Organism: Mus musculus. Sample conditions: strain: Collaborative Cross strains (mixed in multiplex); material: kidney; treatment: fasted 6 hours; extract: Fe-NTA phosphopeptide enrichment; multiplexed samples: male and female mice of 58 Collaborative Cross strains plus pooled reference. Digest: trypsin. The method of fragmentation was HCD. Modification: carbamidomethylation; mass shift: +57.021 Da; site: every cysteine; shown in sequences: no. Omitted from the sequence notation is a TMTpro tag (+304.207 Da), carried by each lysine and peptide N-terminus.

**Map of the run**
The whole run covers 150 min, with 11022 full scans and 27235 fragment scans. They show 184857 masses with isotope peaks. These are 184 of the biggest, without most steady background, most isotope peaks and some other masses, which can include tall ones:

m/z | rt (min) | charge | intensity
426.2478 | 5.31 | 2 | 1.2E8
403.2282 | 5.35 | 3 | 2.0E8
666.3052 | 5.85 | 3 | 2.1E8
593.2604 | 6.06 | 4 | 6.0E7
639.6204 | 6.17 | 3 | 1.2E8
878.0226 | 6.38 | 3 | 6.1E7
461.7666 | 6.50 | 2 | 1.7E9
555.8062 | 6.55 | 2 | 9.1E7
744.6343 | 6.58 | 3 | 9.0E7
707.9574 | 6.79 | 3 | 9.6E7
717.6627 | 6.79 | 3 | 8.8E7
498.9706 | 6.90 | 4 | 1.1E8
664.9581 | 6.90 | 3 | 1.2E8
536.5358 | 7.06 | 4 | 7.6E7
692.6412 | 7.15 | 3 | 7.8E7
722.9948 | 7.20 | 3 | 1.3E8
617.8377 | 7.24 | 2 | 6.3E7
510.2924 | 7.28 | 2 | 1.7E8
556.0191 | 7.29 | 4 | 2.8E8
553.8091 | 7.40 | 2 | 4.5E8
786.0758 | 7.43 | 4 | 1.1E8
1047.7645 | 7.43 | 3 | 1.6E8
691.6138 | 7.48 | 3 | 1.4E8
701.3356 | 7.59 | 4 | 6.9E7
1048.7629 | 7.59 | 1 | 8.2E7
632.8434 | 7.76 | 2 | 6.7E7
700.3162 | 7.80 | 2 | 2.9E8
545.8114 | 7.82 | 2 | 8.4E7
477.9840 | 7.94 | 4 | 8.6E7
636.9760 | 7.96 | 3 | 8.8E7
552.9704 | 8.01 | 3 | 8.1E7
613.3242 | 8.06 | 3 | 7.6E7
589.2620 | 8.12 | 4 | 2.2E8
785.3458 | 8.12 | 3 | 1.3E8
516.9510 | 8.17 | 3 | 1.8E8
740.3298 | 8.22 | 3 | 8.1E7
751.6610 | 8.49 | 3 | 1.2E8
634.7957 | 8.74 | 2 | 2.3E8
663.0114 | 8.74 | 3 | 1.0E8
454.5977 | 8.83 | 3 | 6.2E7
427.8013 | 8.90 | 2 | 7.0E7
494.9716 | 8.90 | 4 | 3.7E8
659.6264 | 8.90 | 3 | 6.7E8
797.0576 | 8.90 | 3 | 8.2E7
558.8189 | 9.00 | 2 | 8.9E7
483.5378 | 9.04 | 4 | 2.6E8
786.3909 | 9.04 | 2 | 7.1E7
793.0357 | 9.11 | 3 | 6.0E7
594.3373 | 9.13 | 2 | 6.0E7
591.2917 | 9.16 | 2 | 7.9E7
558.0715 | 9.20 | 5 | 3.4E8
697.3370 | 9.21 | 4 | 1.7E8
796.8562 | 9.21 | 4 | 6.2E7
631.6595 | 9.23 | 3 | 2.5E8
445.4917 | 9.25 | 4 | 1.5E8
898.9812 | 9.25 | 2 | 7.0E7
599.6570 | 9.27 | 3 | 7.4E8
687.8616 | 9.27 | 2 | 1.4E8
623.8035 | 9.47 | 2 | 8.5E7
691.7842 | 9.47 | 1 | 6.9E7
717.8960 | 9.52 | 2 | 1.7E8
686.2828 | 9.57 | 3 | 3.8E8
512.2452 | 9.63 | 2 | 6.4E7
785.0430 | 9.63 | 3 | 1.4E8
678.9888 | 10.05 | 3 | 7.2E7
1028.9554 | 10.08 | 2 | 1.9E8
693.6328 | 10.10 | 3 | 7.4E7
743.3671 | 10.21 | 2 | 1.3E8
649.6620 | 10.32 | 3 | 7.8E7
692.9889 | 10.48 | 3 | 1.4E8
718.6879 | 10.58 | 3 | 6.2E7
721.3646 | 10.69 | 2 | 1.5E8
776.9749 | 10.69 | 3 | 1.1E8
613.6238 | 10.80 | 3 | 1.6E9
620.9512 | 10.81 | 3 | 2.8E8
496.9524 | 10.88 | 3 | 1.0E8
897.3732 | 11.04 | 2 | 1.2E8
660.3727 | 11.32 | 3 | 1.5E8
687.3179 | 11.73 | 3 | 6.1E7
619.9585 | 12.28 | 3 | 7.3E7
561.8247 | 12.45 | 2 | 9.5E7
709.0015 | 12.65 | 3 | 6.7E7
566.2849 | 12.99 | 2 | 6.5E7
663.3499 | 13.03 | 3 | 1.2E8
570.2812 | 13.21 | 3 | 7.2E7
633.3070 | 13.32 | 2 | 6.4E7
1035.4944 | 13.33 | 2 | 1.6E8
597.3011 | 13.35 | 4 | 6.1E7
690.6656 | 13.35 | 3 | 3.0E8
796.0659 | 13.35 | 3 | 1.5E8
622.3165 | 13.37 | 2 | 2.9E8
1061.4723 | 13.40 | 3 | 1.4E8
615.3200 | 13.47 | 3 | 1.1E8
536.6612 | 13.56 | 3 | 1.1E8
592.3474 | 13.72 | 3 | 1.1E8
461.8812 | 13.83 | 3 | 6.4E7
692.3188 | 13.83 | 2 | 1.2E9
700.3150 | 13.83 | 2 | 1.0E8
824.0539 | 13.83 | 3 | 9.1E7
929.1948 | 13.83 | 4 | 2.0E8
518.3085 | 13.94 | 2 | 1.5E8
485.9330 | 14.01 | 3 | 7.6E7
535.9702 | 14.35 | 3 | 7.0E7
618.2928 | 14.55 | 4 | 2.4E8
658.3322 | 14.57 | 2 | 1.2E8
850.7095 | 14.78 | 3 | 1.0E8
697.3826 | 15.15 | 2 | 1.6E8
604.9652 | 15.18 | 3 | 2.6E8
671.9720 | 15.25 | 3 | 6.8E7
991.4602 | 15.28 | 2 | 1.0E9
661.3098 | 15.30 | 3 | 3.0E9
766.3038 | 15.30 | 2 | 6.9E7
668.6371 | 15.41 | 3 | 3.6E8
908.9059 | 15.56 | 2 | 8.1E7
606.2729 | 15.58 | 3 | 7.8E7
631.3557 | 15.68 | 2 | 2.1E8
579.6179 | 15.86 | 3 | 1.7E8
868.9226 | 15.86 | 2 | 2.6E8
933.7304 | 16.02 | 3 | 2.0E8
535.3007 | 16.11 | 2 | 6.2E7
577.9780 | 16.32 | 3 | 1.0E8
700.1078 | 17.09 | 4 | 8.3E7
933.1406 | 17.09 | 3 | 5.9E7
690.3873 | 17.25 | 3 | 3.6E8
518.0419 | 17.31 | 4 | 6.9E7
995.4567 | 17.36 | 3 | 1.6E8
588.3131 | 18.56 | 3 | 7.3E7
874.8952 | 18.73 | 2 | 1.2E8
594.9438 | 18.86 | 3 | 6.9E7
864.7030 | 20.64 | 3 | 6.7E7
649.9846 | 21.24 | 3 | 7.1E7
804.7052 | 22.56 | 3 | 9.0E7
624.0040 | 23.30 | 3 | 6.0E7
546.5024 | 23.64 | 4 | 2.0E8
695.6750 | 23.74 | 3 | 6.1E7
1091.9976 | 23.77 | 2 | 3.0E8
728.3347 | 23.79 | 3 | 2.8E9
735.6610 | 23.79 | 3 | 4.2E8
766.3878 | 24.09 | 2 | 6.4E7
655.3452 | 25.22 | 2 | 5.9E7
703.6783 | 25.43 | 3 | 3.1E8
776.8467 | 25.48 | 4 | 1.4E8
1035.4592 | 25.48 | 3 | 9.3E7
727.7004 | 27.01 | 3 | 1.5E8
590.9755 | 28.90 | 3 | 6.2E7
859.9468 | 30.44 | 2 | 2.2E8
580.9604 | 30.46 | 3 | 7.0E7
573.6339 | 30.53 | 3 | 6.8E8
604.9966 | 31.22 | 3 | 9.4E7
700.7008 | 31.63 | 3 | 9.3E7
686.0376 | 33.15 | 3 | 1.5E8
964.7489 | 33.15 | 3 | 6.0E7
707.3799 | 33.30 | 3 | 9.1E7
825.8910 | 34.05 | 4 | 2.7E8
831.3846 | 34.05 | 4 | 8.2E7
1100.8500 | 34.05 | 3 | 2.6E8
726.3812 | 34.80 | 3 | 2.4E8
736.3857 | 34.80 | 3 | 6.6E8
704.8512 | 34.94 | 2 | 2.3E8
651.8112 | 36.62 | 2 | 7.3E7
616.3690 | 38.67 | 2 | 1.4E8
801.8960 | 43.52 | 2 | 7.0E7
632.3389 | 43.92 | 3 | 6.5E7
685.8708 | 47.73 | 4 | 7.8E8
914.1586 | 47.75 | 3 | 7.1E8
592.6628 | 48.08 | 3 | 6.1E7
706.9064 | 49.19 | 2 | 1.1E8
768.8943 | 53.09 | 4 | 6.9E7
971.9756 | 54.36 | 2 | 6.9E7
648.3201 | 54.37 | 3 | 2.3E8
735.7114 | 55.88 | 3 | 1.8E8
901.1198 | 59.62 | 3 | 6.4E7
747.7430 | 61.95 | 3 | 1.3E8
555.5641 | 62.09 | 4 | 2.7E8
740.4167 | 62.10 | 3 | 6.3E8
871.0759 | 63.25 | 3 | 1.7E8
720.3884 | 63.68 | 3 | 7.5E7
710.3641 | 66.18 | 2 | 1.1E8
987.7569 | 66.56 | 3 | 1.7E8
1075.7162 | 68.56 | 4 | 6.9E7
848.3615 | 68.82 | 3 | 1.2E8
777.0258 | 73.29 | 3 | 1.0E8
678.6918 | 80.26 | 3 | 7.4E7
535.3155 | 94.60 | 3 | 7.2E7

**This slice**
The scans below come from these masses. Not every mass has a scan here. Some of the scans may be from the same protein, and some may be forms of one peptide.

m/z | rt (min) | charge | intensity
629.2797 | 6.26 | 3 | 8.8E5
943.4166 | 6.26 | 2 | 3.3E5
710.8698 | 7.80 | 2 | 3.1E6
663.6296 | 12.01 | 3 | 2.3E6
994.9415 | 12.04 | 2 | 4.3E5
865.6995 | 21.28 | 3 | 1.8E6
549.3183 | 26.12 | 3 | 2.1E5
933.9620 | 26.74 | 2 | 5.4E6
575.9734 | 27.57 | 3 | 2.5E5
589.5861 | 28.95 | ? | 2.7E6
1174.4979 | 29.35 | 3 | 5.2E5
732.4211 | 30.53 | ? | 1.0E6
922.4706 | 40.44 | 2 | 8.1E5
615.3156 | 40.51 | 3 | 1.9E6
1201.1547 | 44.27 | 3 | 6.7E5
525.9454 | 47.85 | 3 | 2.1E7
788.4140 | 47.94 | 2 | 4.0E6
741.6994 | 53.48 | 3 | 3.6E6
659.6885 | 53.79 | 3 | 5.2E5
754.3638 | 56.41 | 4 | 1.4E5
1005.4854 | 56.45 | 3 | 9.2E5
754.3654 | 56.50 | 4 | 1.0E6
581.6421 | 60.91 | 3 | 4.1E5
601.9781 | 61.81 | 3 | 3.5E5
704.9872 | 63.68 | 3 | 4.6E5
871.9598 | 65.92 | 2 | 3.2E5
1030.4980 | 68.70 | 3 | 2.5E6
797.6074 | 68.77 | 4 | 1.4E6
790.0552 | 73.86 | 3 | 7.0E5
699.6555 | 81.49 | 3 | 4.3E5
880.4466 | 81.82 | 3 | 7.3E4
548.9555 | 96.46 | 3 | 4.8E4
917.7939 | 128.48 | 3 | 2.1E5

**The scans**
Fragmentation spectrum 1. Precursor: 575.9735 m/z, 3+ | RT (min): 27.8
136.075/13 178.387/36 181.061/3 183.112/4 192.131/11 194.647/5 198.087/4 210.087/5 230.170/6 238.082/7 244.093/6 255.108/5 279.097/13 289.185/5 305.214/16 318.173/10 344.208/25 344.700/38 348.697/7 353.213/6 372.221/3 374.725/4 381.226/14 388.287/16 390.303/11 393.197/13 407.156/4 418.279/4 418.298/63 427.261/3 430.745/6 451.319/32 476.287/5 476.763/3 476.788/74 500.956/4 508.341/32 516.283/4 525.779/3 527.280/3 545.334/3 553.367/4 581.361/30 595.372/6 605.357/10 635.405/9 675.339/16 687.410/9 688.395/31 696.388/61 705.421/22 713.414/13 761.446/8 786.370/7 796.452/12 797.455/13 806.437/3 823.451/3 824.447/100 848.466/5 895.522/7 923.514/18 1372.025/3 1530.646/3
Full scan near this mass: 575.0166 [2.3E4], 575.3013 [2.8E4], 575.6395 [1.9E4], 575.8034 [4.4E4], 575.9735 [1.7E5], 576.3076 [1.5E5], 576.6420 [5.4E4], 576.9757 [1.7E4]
Annotated peaks: 451.319 y1 +K, 508.341 y2 +G, 675.339 y3 +S[+79.9663], 418.298 b1 +I, 581.361 b2 +Y, 696.388 b3 +D, 824.447 b4 +Q, 923.514 b5 +V, 289.185 y3-H3PO4(2+), 705.421 y4-H3PO4, 786.370 y4-NH3, 353.213 y4-H3PO4(2+), 393.197 y4-H2O(2+), 806.437 b4-H2O, 390.303 a1, 553.367 a2, 796.452 a4, 895.522 a5, 244.093 int DQ, 279.097 int YD, 407.156 int YDQ, 136.075 immonium Y, 305.214 cleaved tag
Potential peptides:
#1 IYDQVQS[+79.9663]GK	0.99

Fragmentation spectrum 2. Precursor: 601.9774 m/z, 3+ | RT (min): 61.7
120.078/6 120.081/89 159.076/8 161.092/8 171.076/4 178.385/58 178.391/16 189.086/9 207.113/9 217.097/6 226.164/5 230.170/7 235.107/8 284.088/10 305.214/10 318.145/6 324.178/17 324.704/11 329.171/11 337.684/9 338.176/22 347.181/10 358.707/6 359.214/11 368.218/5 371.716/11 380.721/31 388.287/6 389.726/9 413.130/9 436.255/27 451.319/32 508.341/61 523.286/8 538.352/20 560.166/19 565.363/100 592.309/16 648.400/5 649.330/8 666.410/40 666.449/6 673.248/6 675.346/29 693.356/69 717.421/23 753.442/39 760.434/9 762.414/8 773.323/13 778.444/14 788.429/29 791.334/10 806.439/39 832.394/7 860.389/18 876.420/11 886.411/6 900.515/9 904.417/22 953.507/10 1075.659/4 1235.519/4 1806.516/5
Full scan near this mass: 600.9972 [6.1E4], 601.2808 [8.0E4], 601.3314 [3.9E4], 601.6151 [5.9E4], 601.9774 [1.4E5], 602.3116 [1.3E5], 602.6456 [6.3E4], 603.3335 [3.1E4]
Annotated peaks: 451.319 y1 +K, 226.164 y1(2+), 508.341 y2 +G, 565.363 y3 +G, 666.410 y4 +T, 753.442 y5 +S, 900.515 y6 +F, 436.255 b1 +M, 523.286 b2 +S, 791.334 b4 +S[+79.9663]T, 904.417 b5 +I, 648.400 y4-H2O, 324.704 y4-H2O(2+), 368.218 y5-H2O(2+), 592.309 b3-H3PO4, 693.356 b4-H3PO4, 773.323 b4-H2O, 806.439 b5-H3PO4, 886.411 b5-H2O, 953.507 b6-H3PO4, 876.420 a5, 159.076 int TG, 161.092 int ST-CO, 171.076 int ST-H2O, 189.086 int ST, 207.113 int FS-CO, 217.097 int FS-H2O, 235.107 int FS, 120.081 immonium F, 305.214 cleaved tag
Potential peptides:
#1 MSS[+79.9663]TIFSTGGK	0.85
#2 MS[+79.9663]STIFSTGGK	0.10

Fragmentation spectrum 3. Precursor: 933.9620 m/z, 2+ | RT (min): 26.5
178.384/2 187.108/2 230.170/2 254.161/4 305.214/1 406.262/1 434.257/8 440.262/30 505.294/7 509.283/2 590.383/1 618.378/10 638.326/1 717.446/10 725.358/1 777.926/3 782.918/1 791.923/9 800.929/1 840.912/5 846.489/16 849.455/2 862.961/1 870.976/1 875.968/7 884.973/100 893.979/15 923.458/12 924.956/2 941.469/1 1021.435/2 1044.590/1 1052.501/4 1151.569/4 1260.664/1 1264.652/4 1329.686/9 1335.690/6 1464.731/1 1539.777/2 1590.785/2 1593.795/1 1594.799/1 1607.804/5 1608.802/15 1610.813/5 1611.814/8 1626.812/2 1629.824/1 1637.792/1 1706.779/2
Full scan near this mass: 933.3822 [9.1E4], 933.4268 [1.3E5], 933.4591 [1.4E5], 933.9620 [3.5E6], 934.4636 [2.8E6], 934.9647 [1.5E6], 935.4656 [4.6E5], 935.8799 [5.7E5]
Annotated peaks: -
Potential peptides: unknown

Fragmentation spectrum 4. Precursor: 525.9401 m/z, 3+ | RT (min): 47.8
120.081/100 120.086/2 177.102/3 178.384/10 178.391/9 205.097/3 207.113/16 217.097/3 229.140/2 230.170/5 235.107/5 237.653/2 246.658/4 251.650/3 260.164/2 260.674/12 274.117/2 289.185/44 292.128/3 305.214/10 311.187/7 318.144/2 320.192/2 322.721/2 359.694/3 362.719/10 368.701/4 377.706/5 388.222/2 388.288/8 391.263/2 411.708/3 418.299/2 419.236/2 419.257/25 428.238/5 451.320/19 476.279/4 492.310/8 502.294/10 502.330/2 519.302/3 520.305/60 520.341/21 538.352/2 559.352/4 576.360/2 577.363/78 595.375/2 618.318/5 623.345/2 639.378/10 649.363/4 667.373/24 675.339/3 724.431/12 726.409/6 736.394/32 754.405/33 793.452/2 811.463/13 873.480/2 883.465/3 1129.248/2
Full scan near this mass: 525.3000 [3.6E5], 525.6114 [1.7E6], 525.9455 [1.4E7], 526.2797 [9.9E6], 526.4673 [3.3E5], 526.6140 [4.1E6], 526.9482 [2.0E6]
Annotated peaks: 451.320 y1 +K, 618.318 y2 +S[+79.9663], 675.339 y3 +G, 411.708 y4(2+) +F, 419.257 b1 +N, 520.305 b2 +T, 667.373 b3 +F, 754.405 b4 +S, 520.341 y2-H3PO4, 260.674 y2-H3PO4(2+), 577.363 y3-H3PO4, 289.185 y3-H3PO4(2+), 724.431 y4-H3PO4, 362.719 y4-H3PO4(2+), 811.463 y5-H3PO4, 502.294 b2-H2O, 649.363 b3-H2O, 736.394 b4-H2O, 883.465 b5-H2O, 391.263 a1, 492.310 a2, 639.378 a3, 726.409 a4, 177.102 int FG-CO, 205.097 int FG, 207.113 int FS-CO, 217.097 int FS-H2O, 235.107 int FS, 274.117 int SFG-H2O, 292.128 int SFG, 120.081 immonium F, 305.214 cleaved tag
Potential peptides:
#1 NTFSFGS[+79.9663]K	0.99

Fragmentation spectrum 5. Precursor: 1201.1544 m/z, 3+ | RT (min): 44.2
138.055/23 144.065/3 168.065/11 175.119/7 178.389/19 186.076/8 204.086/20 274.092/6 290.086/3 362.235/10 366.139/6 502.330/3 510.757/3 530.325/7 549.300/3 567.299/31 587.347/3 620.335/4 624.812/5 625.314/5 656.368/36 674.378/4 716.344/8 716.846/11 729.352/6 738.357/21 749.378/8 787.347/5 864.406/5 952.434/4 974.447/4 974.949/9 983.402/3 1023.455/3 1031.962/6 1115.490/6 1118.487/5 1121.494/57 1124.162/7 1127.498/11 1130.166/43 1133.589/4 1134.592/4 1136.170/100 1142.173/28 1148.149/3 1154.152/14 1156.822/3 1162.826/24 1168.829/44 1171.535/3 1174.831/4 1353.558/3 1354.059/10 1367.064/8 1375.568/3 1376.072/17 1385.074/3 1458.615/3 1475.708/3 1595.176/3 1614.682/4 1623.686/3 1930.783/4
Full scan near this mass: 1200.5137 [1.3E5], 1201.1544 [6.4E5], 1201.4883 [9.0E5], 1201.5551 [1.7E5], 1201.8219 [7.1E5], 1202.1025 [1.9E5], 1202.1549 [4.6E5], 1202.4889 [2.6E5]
Annotated peaks: 175.119 y1 +R, 549.300 y5, 620.335 y6 +A, 749.378 y7 +E, 864.406 y8 +D, 510.757 y9(2+) +R, 1133.589 y10 +L, 567.299 y10(2+), 624.812 y11(2+) +D, 787.347 y14(2+) +GTS[+79.9663], 362.235 b1 +G, 530.325 b3 +PA, 587.347 b4 +G, 1475.708 y14-H3PO4, 738.357 y14-H3PO4(2+), 974.447 y18-H3PO4(2+), 1031.962 y19-H3PO4(2+), 1375.568 y25-H3PO4(2+), 656.368 b5-H3PO4, 1171.535 b9-H3PO4, 1458.615 b12-H3PO4, 1930.783 b16-H3PO4, 502.330 a3, 625.314 y11(2+) 13C, 1134.592 y10 13C
Potential peptides:
#1 GPAGS[+79.9663]PCEEGDDVEEDGTS[+79.9663]DLRDEASSVTR	0.65
#2 GPAGS[+79.9663]PCEEGDDVEEDGT[+79.9663]SDLRDEASSVTR	0.30

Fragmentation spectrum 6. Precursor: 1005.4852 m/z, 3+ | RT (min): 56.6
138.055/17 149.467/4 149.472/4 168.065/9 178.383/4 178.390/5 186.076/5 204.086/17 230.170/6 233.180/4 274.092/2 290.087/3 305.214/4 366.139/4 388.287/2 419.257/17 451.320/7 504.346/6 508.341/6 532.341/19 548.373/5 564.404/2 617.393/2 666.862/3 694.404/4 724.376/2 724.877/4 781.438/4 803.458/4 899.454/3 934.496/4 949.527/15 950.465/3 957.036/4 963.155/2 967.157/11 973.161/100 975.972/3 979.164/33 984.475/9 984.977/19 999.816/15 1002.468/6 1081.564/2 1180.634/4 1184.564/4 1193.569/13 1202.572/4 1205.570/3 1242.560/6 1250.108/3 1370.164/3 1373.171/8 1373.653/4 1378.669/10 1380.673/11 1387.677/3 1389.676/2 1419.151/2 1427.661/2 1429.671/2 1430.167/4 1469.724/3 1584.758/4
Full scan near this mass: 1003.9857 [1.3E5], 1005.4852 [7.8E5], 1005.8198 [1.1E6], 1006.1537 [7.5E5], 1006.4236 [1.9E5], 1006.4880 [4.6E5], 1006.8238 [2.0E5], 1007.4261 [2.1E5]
Annotated peaks: 451.320 y1 +K, 508.341 y2 +G, 694.404 y4 +GE, 781.438 y5 +S, 949.527 y7 +PA, 419.257 b1 +N, 532.341 b2 +L, 803.458 b5 +PSS, 934.496 b6 +M, 1081.564 b7 +F, 1180.634 b8 +V, 1469.724 b11 +SSD, 1584.758 b12 +D, 666.862 y11-H3PO4(2+), 724.376 y12-H3PO4(2+), 984.475 b16-H3PO4(2+), 504.346 a2, 999.816 precursor-NH3(3+), 305.214 cleaved tag, 724.877 y12-H3PO4(2+) 13C, 984.977 b16-H3PO4(2+) 13C
Potential peptides:
#1 NLPSSMFVSSDDASRS[+79.9663]PASGEGK	0.85
#2 NLPSSMFVSSDDAS[+79.9663]RSPASGEGK	0.10

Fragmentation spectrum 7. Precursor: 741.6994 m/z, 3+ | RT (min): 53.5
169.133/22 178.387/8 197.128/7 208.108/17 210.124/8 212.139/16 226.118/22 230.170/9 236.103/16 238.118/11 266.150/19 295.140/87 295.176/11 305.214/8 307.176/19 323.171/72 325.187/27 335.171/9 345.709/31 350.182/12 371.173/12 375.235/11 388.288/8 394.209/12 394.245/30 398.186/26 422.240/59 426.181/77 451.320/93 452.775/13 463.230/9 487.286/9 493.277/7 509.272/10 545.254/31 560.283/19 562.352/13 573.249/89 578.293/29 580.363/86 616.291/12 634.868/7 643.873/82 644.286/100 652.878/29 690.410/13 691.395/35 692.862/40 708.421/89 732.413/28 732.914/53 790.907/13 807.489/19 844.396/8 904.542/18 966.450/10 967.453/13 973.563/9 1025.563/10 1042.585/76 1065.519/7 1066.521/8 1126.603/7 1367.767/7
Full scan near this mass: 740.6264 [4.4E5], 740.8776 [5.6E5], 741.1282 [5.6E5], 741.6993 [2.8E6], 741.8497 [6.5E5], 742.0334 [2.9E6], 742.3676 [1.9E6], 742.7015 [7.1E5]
Annotated peaks: -
Potential peptides: no peptide assigned

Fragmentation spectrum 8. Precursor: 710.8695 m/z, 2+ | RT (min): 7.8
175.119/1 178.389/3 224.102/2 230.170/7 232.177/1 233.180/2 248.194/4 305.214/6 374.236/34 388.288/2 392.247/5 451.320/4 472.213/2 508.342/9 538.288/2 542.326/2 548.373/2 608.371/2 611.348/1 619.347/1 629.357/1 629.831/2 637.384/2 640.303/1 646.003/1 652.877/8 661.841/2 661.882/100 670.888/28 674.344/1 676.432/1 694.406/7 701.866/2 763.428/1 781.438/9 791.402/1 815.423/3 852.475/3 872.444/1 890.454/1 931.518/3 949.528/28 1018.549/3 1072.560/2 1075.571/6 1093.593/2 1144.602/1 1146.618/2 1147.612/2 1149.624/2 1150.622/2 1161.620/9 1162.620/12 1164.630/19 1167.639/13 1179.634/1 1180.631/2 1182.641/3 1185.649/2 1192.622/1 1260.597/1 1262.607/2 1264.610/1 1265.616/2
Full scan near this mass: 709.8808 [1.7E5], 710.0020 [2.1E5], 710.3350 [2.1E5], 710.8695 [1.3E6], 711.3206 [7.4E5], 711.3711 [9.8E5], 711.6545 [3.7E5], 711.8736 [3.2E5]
Relative to scan 6, the neutral mass is about 1593.71 Da lighter. Shared peaks include scan 6's y1, y2, y4, y5 and y7.
Annotated peaks: 451.320 y1 +K, 508.342 y2 +G, 637.384 y3 +E, 694.406 y4 +G, 781.438 y5 +S, 852.475 y6 +A, 949.528 y7 +P, 472.213 b1 +S[+79.9663], 640.303 b3 +PA, 763.428 y5-H2O, 931.518 y7-H2O, 542.326 b3-H3PO4, 629.357 b4-H3PO4, 815.423 b6-H3PO4, 872.444 b7-H3PO4, 661.882 precursor-H3PO4(2+), 701.866 precursor-H2O(2+), 305.214 cleaved tag
Potential peptides:
#1 S[+79.9663]PASGEGK	0.99

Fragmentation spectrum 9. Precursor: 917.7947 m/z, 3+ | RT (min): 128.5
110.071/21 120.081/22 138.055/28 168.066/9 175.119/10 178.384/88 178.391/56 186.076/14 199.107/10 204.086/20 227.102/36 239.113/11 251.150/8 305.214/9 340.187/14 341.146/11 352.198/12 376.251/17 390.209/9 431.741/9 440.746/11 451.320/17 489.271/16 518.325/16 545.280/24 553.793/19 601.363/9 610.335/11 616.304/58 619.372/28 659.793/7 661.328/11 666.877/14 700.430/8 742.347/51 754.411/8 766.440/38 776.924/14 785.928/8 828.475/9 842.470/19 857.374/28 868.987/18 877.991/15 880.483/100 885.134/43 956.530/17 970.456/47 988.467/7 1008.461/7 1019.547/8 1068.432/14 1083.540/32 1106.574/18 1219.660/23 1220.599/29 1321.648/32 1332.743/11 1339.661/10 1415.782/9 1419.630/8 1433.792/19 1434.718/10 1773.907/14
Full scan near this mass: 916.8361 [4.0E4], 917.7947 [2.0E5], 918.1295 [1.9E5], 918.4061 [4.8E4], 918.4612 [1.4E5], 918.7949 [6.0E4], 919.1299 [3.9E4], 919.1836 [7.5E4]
Annotated peaks: 175.119 y1 +R, 390.209 y3 +NT, 616.304 y5 +PE, 1068.432 y9, 659.793 y11(2+) +HI, 1419.630 y12 +T, 376.251 b1 +A, 518.325 b3 +AA, 619.372 b4 +T, 766.440 b5 +F, 880.483 b6 +N, 1106.574 b8 +PE, 1219.660 b9 +L, 1332.743 b10 +I, 1433.792 b11 +T, 785.928 b12(2+) +H, 842.470 b13(2+) +I, 956.530 b15(2+) +LD, 742.347 y7-H3PO4, 857.374 y8-H3PO4, 970.456 y9-H3PO4, 1083.540 y10-H3PO4, 1220.599 y11-H3PO4, 1321.648 y12-H3PO4, 661.328 y12-H3PO4(2+), 1434.718 y13-H3PO4, 1773.907 y16-H3PO4, 601.363 b4-H2O, 1415.782 b11-H2O, 776.924 b12-H2O(2+), 1019.547 b17-H3PO4(2+), 885.134 precursor-H3PO4(3+), 199.107 int PE-CO, 227.102 int PE, 239.113 int TH, 251.150 int HI, 340.187 int PEL, 341.146 int NPE, 352.198 int ITH, 110.071 immonium H, 120.081 immonium F, 305.214 cleaved tag
Potential peptides:
#1 AAATFNPELITHILDGS[+79.9663]PENTR	0.99

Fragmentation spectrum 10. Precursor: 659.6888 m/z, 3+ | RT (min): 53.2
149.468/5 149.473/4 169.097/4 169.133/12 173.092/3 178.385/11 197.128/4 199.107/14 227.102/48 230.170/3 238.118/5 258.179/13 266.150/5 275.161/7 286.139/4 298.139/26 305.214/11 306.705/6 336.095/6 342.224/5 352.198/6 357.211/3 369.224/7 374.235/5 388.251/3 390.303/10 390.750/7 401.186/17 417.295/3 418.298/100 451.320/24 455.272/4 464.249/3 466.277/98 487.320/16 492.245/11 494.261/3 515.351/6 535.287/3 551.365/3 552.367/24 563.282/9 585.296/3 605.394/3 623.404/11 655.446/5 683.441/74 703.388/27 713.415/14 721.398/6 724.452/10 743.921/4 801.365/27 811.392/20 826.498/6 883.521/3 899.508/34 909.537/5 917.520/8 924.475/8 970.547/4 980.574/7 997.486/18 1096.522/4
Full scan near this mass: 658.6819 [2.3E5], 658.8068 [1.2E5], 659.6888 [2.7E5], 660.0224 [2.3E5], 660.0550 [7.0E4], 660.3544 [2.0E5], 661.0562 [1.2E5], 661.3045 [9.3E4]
Annotated peaks: 369.224 y3 +PPR, 466.277 y4 +P, 801.365 y7 +PGT[+79.9663], 401.186 y7(2+), 997.486 y9 +PV, 418.298 b1 +L, 515.351 b2 +P, 683.441 b4 +PA, 909.537 b6 +PE, 980.574 b7 +A, 352.198 y3-NH3, 275.161 y5-H3PO4(2+), 703.388 y7-H3PO4, 899.508 y9-H3PO4, 970.547 y10-H3PO4, 390.303 a1, 655.446 a4, 169.097 int PA, 169.133 int PV-CO, 197.128 int PV, 199.107 int PE-CO, 227.102 int PE, 266.150 int PPA, 298.139 int APE, 336.095 int PGT[+79.9663], 492.245 int PPAPE, 494.261 int PEAPV, 563.282 int PPAPEA, 305.214 cleaved tag
Potential peptides:
#1 LPPAPEAPVPGT[+79.9663]PPPR	0.99

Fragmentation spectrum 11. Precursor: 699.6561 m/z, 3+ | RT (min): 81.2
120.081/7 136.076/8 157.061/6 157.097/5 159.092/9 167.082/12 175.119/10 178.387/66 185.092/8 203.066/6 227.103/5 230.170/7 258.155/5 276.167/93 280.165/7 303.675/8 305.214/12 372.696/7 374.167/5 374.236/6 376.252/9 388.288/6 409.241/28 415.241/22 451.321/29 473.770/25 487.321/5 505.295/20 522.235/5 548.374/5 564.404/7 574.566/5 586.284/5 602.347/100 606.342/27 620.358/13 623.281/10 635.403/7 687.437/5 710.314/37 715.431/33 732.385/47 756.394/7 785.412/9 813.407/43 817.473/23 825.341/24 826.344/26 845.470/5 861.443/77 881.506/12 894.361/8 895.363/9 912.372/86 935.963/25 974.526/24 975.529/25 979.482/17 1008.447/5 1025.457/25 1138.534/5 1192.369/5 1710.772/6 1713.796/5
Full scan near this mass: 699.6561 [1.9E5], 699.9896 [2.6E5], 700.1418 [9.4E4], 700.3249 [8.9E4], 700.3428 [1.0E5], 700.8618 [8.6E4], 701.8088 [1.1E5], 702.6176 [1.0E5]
Annotated peaks: 175.119 y1 +R, 276.167 y2 +T, 522.235 y4 +MD, 623.281 y5 +T, 710.314 y6 +S, 825.341 y7 +D, 912.372 y8 +S, 1025.457 y9 +L, 1138.534 y10 +L, 574.566 y14(3+), 376.252 b1 +A, 505.295 b2 +E, 606.342 b3 +T, 258.155 y2-H2O, 374.167 y3-NH3, 894.361 y8-H2O, 861.443 b5-H3PO4, 974.526 b6-H3PO4, 203.066 int SD, 159.092 immonium W, 305.214 cleaved tag, 975.529 b6-H3PO4 13C
Potential peptides:
#1 AETWS[+79.9663]LLSDSTMDTR	0.99

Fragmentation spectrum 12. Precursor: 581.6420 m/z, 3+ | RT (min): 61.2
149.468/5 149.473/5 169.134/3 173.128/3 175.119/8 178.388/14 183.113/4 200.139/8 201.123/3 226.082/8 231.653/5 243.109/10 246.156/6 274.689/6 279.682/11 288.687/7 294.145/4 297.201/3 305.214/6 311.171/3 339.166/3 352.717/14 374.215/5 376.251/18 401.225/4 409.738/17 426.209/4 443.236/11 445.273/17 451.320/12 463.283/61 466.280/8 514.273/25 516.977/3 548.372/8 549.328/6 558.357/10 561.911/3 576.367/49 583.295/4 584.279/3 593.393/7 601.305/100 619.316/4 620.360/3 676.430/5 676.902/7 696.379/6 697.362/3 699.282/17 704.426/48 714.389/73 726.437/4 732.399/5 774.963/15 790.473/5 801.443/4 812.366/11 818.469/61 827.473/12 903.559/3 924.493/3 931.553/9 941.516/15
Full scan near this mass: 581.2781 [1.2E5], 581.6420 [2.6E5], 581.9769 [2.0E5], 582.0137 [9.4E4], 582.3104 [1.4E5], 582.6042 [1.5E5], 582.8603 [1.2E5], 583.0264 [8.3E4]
Annotated peaks: 175.119 y1 +R, 246.156 y2 +A, 374.215 y3 +Q, 699.282 y6 +SAS[+79.9663], 812.366 y7 +L, 584.279 y10(2+) +QNL, 376.251 b1 +A, 463.283 b2 +S, 576.367 b3 +L, 704.426 b4 +Q, 818.469 b5 +N, 931.553 b6 +L, 443.236 y4-H3PO4, 514.273 y5-H3PO4, 601.305 y6-H3PO4, 714.389 y7-H3PO4, 827.473 y8-H3PO4, 941.516 y9-H3PO4, 445.273 b2-H2O, 558.357 b3-H2O, 801.443 b5-NH3, 548.372 a3, 676.430 a4, 790.473 a5, 903.559 a6, 173.128 int SL-CO, 183.113 int SL-H2O, 201.123 int SL, 243.109 int QN, 305.214 cleaved tag
Potential peptides:
#1 ASLQNLLSAS[+79.9663]QAR	0.98

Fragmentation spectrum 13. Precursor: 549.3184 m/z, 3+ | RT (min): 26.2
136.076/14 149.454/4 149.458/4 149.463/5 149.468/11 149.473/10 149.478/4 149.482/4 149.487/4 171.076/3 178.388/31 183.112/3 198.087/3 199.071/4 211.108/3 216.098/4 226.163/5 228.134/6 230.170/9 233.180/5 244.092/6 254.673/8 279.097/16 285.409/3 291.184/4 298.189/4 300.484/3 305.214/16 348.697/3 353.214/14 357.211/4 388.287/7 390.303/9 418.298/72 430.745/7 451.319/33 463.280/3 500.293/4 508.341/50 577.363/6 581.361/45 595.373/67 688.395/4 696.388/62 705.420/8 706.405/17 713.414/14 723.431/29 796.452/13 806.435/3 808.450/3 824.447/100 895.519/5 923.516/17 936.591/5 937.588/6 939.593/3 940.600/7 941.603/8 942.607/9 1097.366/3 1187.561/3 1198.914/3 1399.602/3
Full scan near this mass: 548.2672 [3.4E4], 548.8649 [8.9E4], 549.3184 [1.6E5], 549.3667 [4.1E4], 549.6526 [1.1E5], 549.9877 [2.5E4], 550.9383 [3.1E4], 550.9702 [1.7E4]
Compared with scan 1, this peptide measures about 79.97 Da lighter. The peaks in common include that scan's b1, b2, b3, b4, b5, y1 and y2. Shifted by that mass: scan 1's y3 to 595.373.
Annotated peaks: 451.319 y1 +K, 226.163 y1(2+), 508.341 y2 +G, 254.673 y2(2+), 595.373 y3 +S, 298.189 y3(2+), 723.431 y4 +Q, 418.298 b1 +I, 581.361 b2 +Y, 696.388 b3 +D, 824.447 b4 +Q, 923.516 b5 +V, 577.363 y3-H2O, 705.420 y4-H2O, 706.405 y4-NH3, 353.214 y4-H2O(2+), 806.435 b4-H2O, 390.303 a1, 796.452 a4, 895.519 a5, 198.087 int QS-H2O, 216.098 int QS, 228.134 int QV, 244.092 int DQ, 279.097 int YD, 136.076 immonium Y, 305.214 cleaved tag
Potential peptides:
#1 IYDQVQSGK	0.99

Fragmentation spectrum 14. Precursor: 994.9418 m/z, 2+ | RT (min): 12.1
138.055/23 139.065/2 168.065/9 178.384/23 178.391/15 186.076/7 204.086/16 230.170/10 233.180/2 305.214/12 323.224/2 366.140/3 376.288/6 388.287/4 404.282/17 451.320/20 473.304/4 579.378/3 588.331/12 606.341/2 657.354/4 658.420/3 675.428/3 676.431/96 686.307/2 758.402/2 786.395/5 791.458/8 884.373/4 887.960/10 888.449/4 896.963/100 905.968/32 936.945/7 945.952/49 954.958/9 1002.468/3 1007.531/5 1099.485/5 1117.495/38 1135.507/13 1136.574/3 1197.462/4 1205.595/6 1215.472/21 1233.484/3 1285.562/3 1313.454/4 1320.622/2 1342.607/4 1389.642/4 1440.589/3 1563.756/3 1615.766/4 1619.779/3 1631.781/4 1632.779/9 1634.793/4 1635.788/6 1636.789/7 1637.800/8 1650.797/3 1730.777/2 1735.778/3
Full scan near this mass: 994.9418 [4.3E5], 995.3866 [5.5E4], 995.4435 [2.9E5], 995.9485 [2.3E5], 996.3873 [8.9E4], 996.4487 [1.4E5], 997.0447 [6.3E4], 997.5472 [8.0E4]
Annotated peaks: 451.320 y1 +K, 579.378 y2 +Q, 676.431 y3 +P, 791.458 y4 +D, 1007.531 y6 +SE, 1136.574 y7 +E, 404.282 b1 +V, 686.307 b3 +S[+79.9663]D, 1313.454 b8, 658.420 y3-H2O, 1205.595 y8-H3PO4, 1285.562 y8-H2O, 1320.622 y9-H3PO4, 473.304 b2-H3PO4, 588.331 b3-H3PO4, 884.373 b5-H3PO4, 1215.472 b8-H3PO4, 1440.589 b10-H3PO4, 376.288 a1, 945.952 precursor-H3PO4(2+), 305.214 cleaved tag
Potential peptides:
#1 VS[+79.9663]DS[+79.9663]ESEDPQK	0.99

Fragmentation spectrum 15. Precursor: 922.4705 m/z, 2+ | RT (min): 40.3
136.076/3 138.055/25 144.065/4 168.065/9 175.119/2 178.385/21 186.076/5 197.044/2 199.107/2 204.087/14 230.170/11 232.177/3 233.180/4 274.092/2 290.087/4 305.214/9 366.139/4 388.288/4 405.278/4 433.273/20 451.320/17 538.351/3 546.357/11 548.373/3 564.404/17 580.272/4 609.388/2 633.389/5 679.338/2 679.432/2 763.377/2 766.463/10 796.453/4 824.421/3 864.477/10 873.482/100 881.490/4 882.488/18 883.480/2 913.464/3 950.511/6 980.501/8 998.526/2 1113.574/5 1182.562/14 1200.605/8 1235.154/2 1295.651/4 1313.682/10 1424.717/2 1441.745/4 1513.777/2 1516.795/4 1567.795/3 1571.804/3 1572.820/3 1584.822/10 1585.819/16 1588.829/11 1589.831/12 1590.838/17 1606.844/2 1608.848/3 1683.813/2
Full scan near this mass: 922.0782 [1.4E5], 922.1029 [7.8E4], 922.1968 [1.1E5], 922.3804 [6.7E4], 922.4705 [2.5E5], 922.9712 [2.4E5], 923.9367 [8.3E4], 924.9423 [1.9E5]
Annotated peaks: 451.320 y1 +K, 564.404 y2 +L, 679.432 y3 +D, 766.463 y4 +S, 881.490 y5 +D, 433.273 b1 +Q, 546.357 b2 +L, 633.389 b3 +S, 796.453 b4 +Y, 950.511 y6-H3PO4, 1113.574 y7-H3PO4, 1200.605 y8-H3PO4, 1313.682 y9-H3PO4, 980.501 b6-H3PO4, 1182.562 b8-H3PO4, 1295.651 b9-H3PO4, 405.278 a1, 873.482 precursor-H3PO4(2+), 913.464 precursor-H2O(2+), 136.076 immonium Y, 305.214 cleaved tag
Potential peptides:
#1 QLSYS[+79.9663]DSDLK	0.95

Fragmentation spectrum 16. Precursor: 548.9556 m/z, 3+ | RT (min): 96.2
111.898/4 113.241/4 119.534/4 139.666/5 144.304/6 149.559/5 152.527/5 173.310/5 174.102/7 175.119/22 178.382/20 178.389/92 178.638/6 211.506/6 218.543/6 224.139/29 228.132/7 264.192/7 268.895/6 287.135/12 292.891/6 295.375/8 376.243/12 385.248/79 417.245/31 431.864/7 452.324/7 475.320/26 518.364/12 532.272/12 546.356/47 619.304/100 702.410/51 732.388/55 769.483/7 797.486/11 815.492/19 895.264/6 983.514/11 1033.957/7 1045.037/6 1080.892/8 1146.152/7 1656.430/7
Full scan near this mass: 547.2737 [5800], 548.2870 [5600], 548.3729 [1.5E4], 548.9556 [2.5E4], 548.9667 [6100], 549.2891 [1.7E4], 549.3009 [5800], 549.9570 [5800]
Annotated peaks: 175.119 y1 +R, 417.245 y3 +IE, 532.272 y4 +D, 619.304 y5 +S, 732.388 y6 +L, 475.320 b2 +IG, 546.356 b3 +A, 287.135 y2-NH3, 702.410 b5-H3PO4, 815.492 b6-H3PO4, 518.364 a3
Potential peptides:
#1 IGASS[+79.9663]LLSDIER	0.60
#2 IGAS[+79.9663]SLLSDIER	0.35

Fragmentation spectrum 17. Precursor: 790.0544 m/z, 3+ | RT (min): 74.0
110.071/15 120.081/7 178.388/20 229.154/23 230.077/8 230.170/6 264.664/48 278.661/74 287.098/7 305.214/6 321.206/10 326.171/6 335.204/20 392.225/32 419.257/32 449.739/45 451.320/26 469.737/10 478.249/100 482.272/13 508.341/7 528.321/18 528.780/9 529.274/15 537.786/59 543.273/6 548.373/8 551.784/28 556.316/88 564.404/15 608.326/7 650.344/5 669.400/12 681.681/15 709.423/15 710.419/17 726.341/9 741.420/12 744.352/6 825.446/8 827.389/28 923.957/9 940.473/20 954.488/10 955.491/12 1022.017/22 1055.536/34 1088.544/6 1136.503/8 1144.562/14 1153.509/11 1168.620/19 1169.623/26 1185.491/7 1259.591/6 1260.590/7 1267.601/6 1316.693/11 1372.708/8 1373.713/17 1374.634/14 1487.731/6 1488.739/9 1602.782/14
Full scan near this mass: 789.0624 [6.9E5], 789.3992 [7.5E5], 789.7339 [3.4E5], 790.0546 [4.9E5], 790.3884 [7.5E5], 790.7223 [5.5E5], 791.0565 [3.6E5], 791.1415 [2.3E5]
Annotated peaks: 229.154 y2 +PL, 1153.509 y9, 419.257 b2 +GG, 556.316 b3 +H, 278.661 b3(2+), 669.400 b4 +I, 335.204 b4(2+), 392.225 b5(2+) +N, 449.739 b6(2+) +D, 955.491 b7 +G, 478.249 b7(2+), 551.784 b8(2+) +F, 608.326 b9(2+) +L, 1316.693 b10 +T, 710.419 y6-H3PO4, 825.446 y7-H3PO4, 954.488 y8-H3PO4, 1055.536 y9-H3PO4, 1168.620 y10-H3PO4, 1372.708 y12-H3PO4, 1487.731 y13-H3PO4, 469.737 b7-NH3(2+), 543.273 b8-NH3(2+), 528.321 a3, 230.077 int ND, 287.098 int NDG, 110.071 immonium H, 120.081 immonium F, 305.214 cleaved tag, 1169.623 y10-H3PO4 13C, 1488.739 y13-H3PO4 13C
Potential peptides:
#1 GGHINDGFLTEDERLT[+79.9663]PL	0.99

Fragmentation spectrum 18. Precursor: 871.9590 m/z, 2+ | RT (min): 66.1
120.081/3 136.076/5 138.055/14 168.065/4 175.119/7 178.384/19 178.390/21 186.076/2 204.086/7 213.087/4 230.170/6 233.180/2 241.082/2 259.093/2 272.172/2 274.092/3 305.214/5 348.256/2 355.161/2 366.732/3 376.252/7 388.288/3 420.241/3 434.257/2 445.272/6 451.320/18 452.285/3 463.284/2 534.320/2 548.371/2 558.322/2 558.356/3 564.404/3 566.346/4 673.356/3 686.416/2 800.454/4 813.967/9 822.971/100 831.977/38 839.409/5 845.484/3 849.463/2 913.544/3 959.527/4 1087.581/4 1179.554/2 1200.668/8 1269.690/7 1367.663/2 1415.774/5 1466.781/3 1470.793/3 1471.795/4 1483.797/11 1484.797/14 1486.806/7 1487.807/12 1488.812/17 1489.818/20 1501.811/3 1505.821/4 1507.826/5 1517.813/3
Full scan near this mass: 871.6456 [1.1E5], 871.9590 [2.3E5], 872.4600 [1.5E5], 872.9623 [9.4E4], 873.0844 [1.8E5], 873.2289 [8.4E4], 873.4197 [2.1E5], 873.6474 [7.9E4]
Annotated peaks: 175.119 y1 +R, 845.484 y8, 959.527 y9 +N, 1087.581 y10 +Q, 1200.668 y11 +L, 1367.663 y12 +S[+79.9663], 376.252 b1 +A, 1269.690 y12-H3PO4, 445.272 b2-H3PO4, 558.356 b3-H3PO4, 686.416 b4-H3PO4, 800.454 b5-H3PO4, 913.544 b6-H3PO4, 348.256 a1, 822.971 precursor-H3PO4(2+), 305.214 cleaved tag
Potential peptides:
#1 AS[+79.9663]LQNLLSASQAR	0.99

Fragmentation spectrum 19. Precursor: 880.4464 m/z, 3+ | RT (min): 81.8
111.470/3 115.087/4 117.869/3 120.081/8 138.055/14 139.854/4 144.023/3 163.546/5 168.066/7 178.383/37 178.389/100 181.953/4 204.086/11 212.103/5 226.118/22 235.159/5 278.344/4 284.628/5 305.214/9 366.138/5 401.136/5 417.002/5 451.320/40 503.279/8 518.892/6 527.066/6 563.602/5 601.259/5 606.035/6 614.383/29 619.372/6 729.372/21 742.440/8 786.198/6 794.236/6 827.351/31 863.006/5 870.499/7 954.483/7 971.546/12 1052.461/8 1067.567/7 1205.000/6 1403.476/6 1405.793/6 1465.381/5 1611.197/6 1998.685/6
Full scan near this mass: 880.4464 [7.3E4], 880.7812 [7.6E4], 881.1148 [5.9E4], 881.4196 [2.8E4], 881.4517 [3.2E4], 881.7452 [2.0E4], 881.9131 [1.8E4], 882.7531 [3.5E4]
Annotated peaks: 451.320 y1 +K, 614.383 y2 +Y, 742.440 y3 +Q, 870.499 y4 +Q, 971.546 y5 +T, 601.259 b2 +S[+79.9663]E, 827.351 b4 +PE, 1052.461 b6 +PQ, 503.279 b2-H3PO4, 729.372 b4-H3PO4, 954.483 b6-H3PO4, 1067.567 b7-H3PO4, 120.081 immonium F, 305.214 cleaved tag
Potential peptides:
#1 S[+79.9663]EPEPQILDFQTQQYK	0.99

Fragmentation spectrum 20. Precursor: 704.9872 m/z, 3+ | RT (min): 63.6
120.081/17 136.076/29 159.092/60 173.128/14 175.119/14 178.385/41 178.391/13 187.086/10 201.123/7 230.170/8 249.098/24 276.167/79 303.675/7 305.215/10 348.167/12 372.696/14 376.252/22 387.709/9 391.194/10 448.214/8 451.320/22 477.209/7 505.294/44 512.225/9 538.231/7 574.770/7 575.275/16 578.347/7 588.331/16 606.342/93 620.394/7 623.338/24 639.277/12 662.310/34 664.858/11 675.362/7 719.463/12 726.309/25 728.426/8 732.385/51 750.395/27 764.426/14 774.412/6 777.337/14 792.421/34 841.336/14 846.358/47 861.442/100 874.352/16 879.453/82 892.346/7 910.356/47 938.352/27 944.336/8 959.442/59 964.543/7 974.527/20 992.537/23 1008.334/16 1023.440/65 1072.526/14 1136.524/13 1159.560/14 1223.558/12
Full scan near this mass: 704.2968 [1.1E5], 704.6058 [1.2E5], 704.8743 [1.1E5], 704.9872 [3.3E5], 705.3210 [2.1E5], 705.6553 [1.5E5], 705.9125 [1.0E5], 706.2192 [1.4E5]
Relative to scan 11, this peptide measures about 15.99 Da heavier. Shared peaks include that scan's b1, b2, b3, y1 and y2. Shifted by that mass: that scan's y4 to 538.231, y5 to 639.277, y6 to 726.309, y7 to 841.336.
Annotated peaks: 175.119 y1 +R, 276.167 y2 +T, 391.194 y3 +D, 538.231 y4 +M[+15.9949], 639.277 y5 +T, 726.309 y6 +S, 841.336 y7 +D, 1008.334 y8 +S[+79.9663], 376.252 b1 +A, 505.294 b2 +E, 606.342 b3 +T, 792.421 b4 +W, 879.453 b5 +S, 992.537 b6 +L, 575.275 y5-CH4SO, 662.310 y6-CH4SO, 777.337 y7-CH4SO, 910.356 y8-H3PO4, 944.336 y8-CH4SO, 1023.440 y9-H3PO4, 512.225 y9-H3PO4(2+), 1136.524 y10-H3PO4, 1223.558 y11-H3PO4, 588.331 b3-H2O, 774.412 b4-H2O, 861.442 b5-H2O, 974.527 b6-H2O, 578.347 a3, 764.426 a4, 964.543 a6, 173.128 int SL-CO, 201.123 int SL, 159.092 immonium W, 305.215 cleaved tag
Potential peptides:
#1 AETWSLLS[+79.9663]DSTM[+15.9949]DTR	0.99

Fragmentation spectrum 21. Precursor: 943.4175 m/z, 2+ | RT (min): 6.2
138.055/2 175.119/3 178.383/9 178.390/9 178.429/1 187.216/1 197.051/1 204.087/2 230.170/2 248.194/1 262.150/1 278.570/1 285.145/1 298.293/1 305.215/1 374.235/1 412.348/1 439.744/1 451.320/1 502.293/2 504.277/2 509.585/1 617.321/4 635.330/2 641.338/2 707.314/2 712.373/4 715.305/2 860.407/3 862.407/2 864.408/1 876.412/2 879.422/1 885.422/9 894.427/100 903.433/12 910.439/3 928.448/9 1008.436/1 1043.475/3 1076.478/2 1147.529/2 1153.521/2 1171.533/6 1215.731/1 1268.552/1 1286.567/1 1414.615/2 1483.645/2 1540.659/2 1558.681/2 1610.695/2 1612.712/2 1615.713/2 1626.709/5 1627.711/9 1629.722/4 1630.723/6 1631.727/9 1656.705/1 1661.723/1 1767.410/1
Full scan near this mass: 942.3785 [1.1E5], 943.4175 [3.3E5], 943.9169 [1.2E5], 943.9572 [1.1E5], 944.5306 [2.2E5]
Annotated peaks: 175.119 y1 +R, 262.150 y2 +S, 504.277 y4 +EL, 641.338 y5 +H, 712.373 y6 +A, 928.448 y8 +SE, 1043.475 y9 +D, 1171.533 y10 +Q, 1286.567 y11 +D, 1414.615 y12 +Q, 715.305 b3 +S[+79.9663]QD, 910.439 y8-H2O, 1153.521 y10-H2O, 1268.552 y11-H2O, 502.293 b2-H3PO4, 617.321 b3-H3PO4, 860.407 b5-H3PO4, 1076.478 b7-H3PO4, 707.314 b10-H3PO4(2+), 894.427 precursor-H3PO4(2+), 305.215 cleaved tag
Potential peptides:
#1 S[+79.9663]QDQDSEAHELSR	0.99

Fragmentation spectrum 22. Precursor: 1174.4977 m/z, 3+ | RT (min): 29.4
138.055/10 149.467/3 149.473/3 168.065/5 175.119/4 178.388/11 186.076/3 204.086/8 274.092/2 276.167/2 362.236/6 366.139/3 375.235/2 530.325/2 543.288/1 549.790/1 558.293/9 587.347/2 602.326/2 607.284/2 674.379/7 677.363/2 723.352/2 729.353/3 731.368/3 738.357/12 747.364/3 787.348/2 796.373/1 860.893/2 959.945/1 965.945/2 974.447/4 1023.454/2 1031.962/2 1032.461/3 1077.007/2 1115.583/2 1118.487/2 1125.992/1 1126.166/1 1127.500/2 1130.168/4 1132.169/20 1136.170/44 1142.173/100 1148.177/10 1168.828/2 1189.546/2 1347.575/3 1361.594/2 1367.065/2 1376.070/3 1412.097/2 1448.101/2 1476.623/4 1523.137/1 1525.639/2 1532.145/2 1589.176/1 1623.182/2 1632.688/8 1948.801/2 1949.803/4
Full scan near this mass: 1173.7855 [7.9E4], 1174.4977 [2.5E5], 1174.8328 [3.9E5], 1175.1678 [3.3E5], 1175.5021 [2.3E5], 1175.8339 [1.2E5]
Annotated peaks: 175.119 y1 +R, 276.167 y2 +T, 375.235 y3 +V, 607.284 y10(2+), 787.348 y14(2+), 362.236 b1 +G, 530.325 b3 +PA, 587.347 b4 +G, 674.379 b5 +S, 1189.546 b9, 1361.594 b11 +GD, 1476.623 b12 +D, 1948.801 b16, 602.326 y6-H3PO4, 731.368 y7-H3PO4, 1115.583 y10-H3PO4, 558.293 y10-H3PO4(2+), 738.357 y14-H3PO4(2+), 974.447 y18-H3PO4(2+), 1031.962 y19-H3PO4(2+), 1168.828 precursor-NH3(3+), 1032.461 y19-H3PO4(2+) 13C, 1949.803 b16 13C
Potential peptides:
#1 GPAGSPCEEGDDVEEDGTSDLRDEAS[+79.9663]SVTR	0.50
#2 GPAGSPCEEGDDVEEDGTSDLRDEASS[+79.9663]VTR	0.50

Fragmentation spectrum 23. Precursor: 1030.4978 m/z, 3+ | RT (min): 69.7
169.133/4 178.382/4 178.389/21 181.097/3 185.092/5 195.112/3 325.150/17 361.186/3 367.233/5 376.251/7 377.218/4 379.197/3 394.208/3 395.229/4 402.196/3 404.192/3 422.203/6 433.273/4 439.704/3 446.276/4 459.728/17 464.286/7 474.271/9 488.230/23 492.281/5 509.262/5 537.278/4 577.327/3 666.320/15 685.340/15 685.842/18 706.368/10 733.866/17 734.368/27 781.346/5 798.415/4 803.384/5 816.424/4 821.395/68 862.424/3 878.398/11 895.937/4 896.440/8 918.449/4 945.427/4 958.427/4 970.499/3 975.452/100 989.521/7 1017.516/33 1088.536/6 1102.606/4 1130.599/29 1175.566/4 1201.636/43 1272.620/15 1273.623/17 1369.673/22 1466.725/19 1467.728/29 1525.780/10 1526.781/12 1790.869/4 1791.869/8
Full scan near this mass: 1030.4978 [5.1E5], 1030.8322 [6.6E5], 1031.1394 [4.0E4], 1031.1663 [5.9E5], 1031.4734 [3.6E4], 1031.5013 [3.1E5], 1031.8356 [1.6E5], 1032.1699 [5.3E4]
Annotated peaks: 537.278 y5, 666.320 y6 +E, 781.346 y7 +D, 878.398 y8 +P, 439.704 y8(2+), 975.452 y9 +P, 488.230 y9(2+), 1088.536 y10 +I, 1175.566 y11 +S, 1272.620 y12 +P, 1369.673 y13 +P, 685.340 y13(2+), 1466.725 y14 +P, 733.866 y14(2+), 376.251 b1 +A, 433.273 b2 +G, 577.327 b4 +SG, 706.368 b5 +E, 821.395 b6 +D, 918.449 b7 +P, 1017.516 b8 +V, 1130.599 b9 +L, 1201.636 b10 +A, 325.150 y6-NH3(2+), 958.427 y9-NH3, 1790.869 y18-H3PO4, 895.937 y18-H3PO4(2+), 803.384 b6-H2O, 1525.780 b14-H3PO4, 989.521 a8, 1102.606 a9, 185.092 int PS, 195.112 int PP, 379.197 int PPPS, 395.229 int PPSI, 492.281 int PPPSI, 685.842 y13(2+) 13C, 734.368 y14(2+) 13C, 896.440 y18-H3PO4(2+) 13C, 1273.623 y12 13C, 1467.728 y14 13C, 1526.781 b14-H3PO4 13C, 1791.869 y18-H3PO4 13C
Potential peptides:
#1 AGSGEDPVLAPSGT[+79.9663]PPPSIPPDETFGGR	0.70
#2 AGSGEDPVLAPS[+79.9663]GTPPPSIPPDETFGGR	0.25

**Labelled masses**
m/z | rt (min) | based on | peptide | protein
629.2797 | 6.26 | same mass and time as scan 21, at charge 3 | S[+79.9663]QDQDSEAHELSR | Zc3h18
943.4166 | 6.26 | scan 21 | S[+79.9663]QDQDSEAHELSR | Zc3h18
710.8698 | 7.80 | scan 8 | S[+79.9663]PASGEGK | Dbr1
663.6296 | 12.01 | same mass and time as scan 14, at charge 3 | VS[+79.9663]DS[+79.9663]ESEDPQK | Iws1
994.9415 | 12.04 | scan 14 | VS[+79.9663]DS[+79.9663]ESEDPQK | Iws1
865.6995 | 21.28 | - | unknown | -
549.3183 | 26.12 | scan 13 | IYDQVQSGK | Acox1
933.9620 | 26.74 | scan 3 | unknown | -
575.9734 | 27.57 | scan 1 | IYDQVQS[+79.9663]GK | Acox1
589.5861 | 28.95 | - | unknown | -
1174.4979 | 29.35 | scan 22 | GPAGSPCEEGDDVEEDGTSDLRDEAS[+79.9663]SVTR (site uncertain) | Zc3h18
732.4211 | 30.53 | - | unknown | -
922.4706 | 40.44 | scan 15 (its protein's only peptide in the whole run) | QLSYS[+79.9663]DSDLK | Ptpdc1 (rests on one peptide)
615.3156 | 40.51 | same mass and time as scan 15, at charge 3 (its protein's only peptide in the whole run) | QLSYS[+79.9663]DSDLK | Ptpdc1 (rests on one peptide)
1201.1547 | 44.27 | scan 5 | GPAGS[+79.9663]PCEEGDDVEEDGTS[+79.9663]DLRDEASSVTR (site uncertain) | Zc3h18
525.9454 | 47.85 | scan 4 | NTFSFGS[+79.9663]K | Ranbp2
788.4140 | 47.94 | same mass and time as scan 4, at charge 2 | NTFSFGS[+79.9663]K | Ranbp2
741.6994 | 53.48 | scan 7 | unknown | -
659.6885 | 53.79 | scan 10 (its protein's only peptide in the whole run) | LPPAPEAPVPGT[+79.9663]PPPR | Scnn1g (rests on one peptide)
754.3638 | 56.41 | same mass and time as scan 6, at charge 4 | NLPSSMFVSSDDASRS[+79.9663]PASGEGK (site uncertain) | Dbr1
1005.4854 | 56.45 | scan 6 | NLPSSMFVSSDDASRS[+79.9663]PASGEGK (site uncertain) | Dbr1
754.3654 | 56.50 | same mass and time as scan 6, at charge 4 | NLPSSMFVSSDDASRS[+79.9663]PASGEGK (site uncertain) | Dbr1
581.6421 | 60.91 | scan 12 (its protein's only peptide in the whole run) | ASLQNLLSAS[+79.9663]QAR | Fah (rests on one peptide)
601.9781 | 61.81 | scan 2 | MSS[+79.9663]TIFSTGGK (site uncertain) | Pak2
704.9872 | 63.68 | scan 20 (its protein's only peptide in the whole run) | AETWSLLS[+79.9663]DSTM[+15.9949]DTR | Dysf (or a close relative) (rests on one peptide)
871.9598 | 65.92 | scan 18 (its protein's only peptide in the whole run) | AS[+79.9663]LQNLLSASQAR | Fah (rests on one peptide)
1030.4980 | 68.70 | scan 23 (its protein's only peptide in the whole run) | AGSGEDPVLAPSGT[+79.9663]PPPSIPPDETFGGR (site uncertain) | Pelp1 (rests on one peptide)
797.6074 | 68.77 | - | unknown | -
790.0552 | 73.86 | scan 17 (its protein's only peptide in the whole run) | GGHINDGFLTEDERLT[+79.9663]PL | Cltrn (rests on one peptide)
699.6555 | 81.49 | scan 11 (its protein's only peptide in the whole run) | AETWS[+79.9663]LLSDSTMDTR | Dysf (or a close relative) (rests on one peptide)
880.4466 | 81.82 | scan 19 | S[+79.9663]EPEPQILDFQTQQYK | Acox1
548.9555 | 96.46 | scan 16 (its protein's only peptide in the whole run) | IGASS[+79.9663]LLSDIER (site uncertain) | Dera (rests on one peptide)
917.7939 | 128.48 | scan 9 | AAATFNPELITHILDGS[+79.9663]PENTR | Acox1

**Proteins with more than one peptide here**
- Scans 1, 9, 13 and 19: 3 peptides of Peroxisomal acyl-coenzyme A oxidase 1 (Acox1, Q9R0H0). These scans cover residues 10-31, 315-330 and 438-446 of its 661 residues.
- Scans 5, 21 and 22: 2 peptides of Zinc finger CCCH domain-containing protein 18 (Zc3h18, Q0P678). These scans cover residues 75-117 of its 948 residues.
- Scans 6 and 8: 2 peptides of Lariat debranching enzyme (Dbr1, Q923B1). These scans cover residues 476-498 of its 550 residues.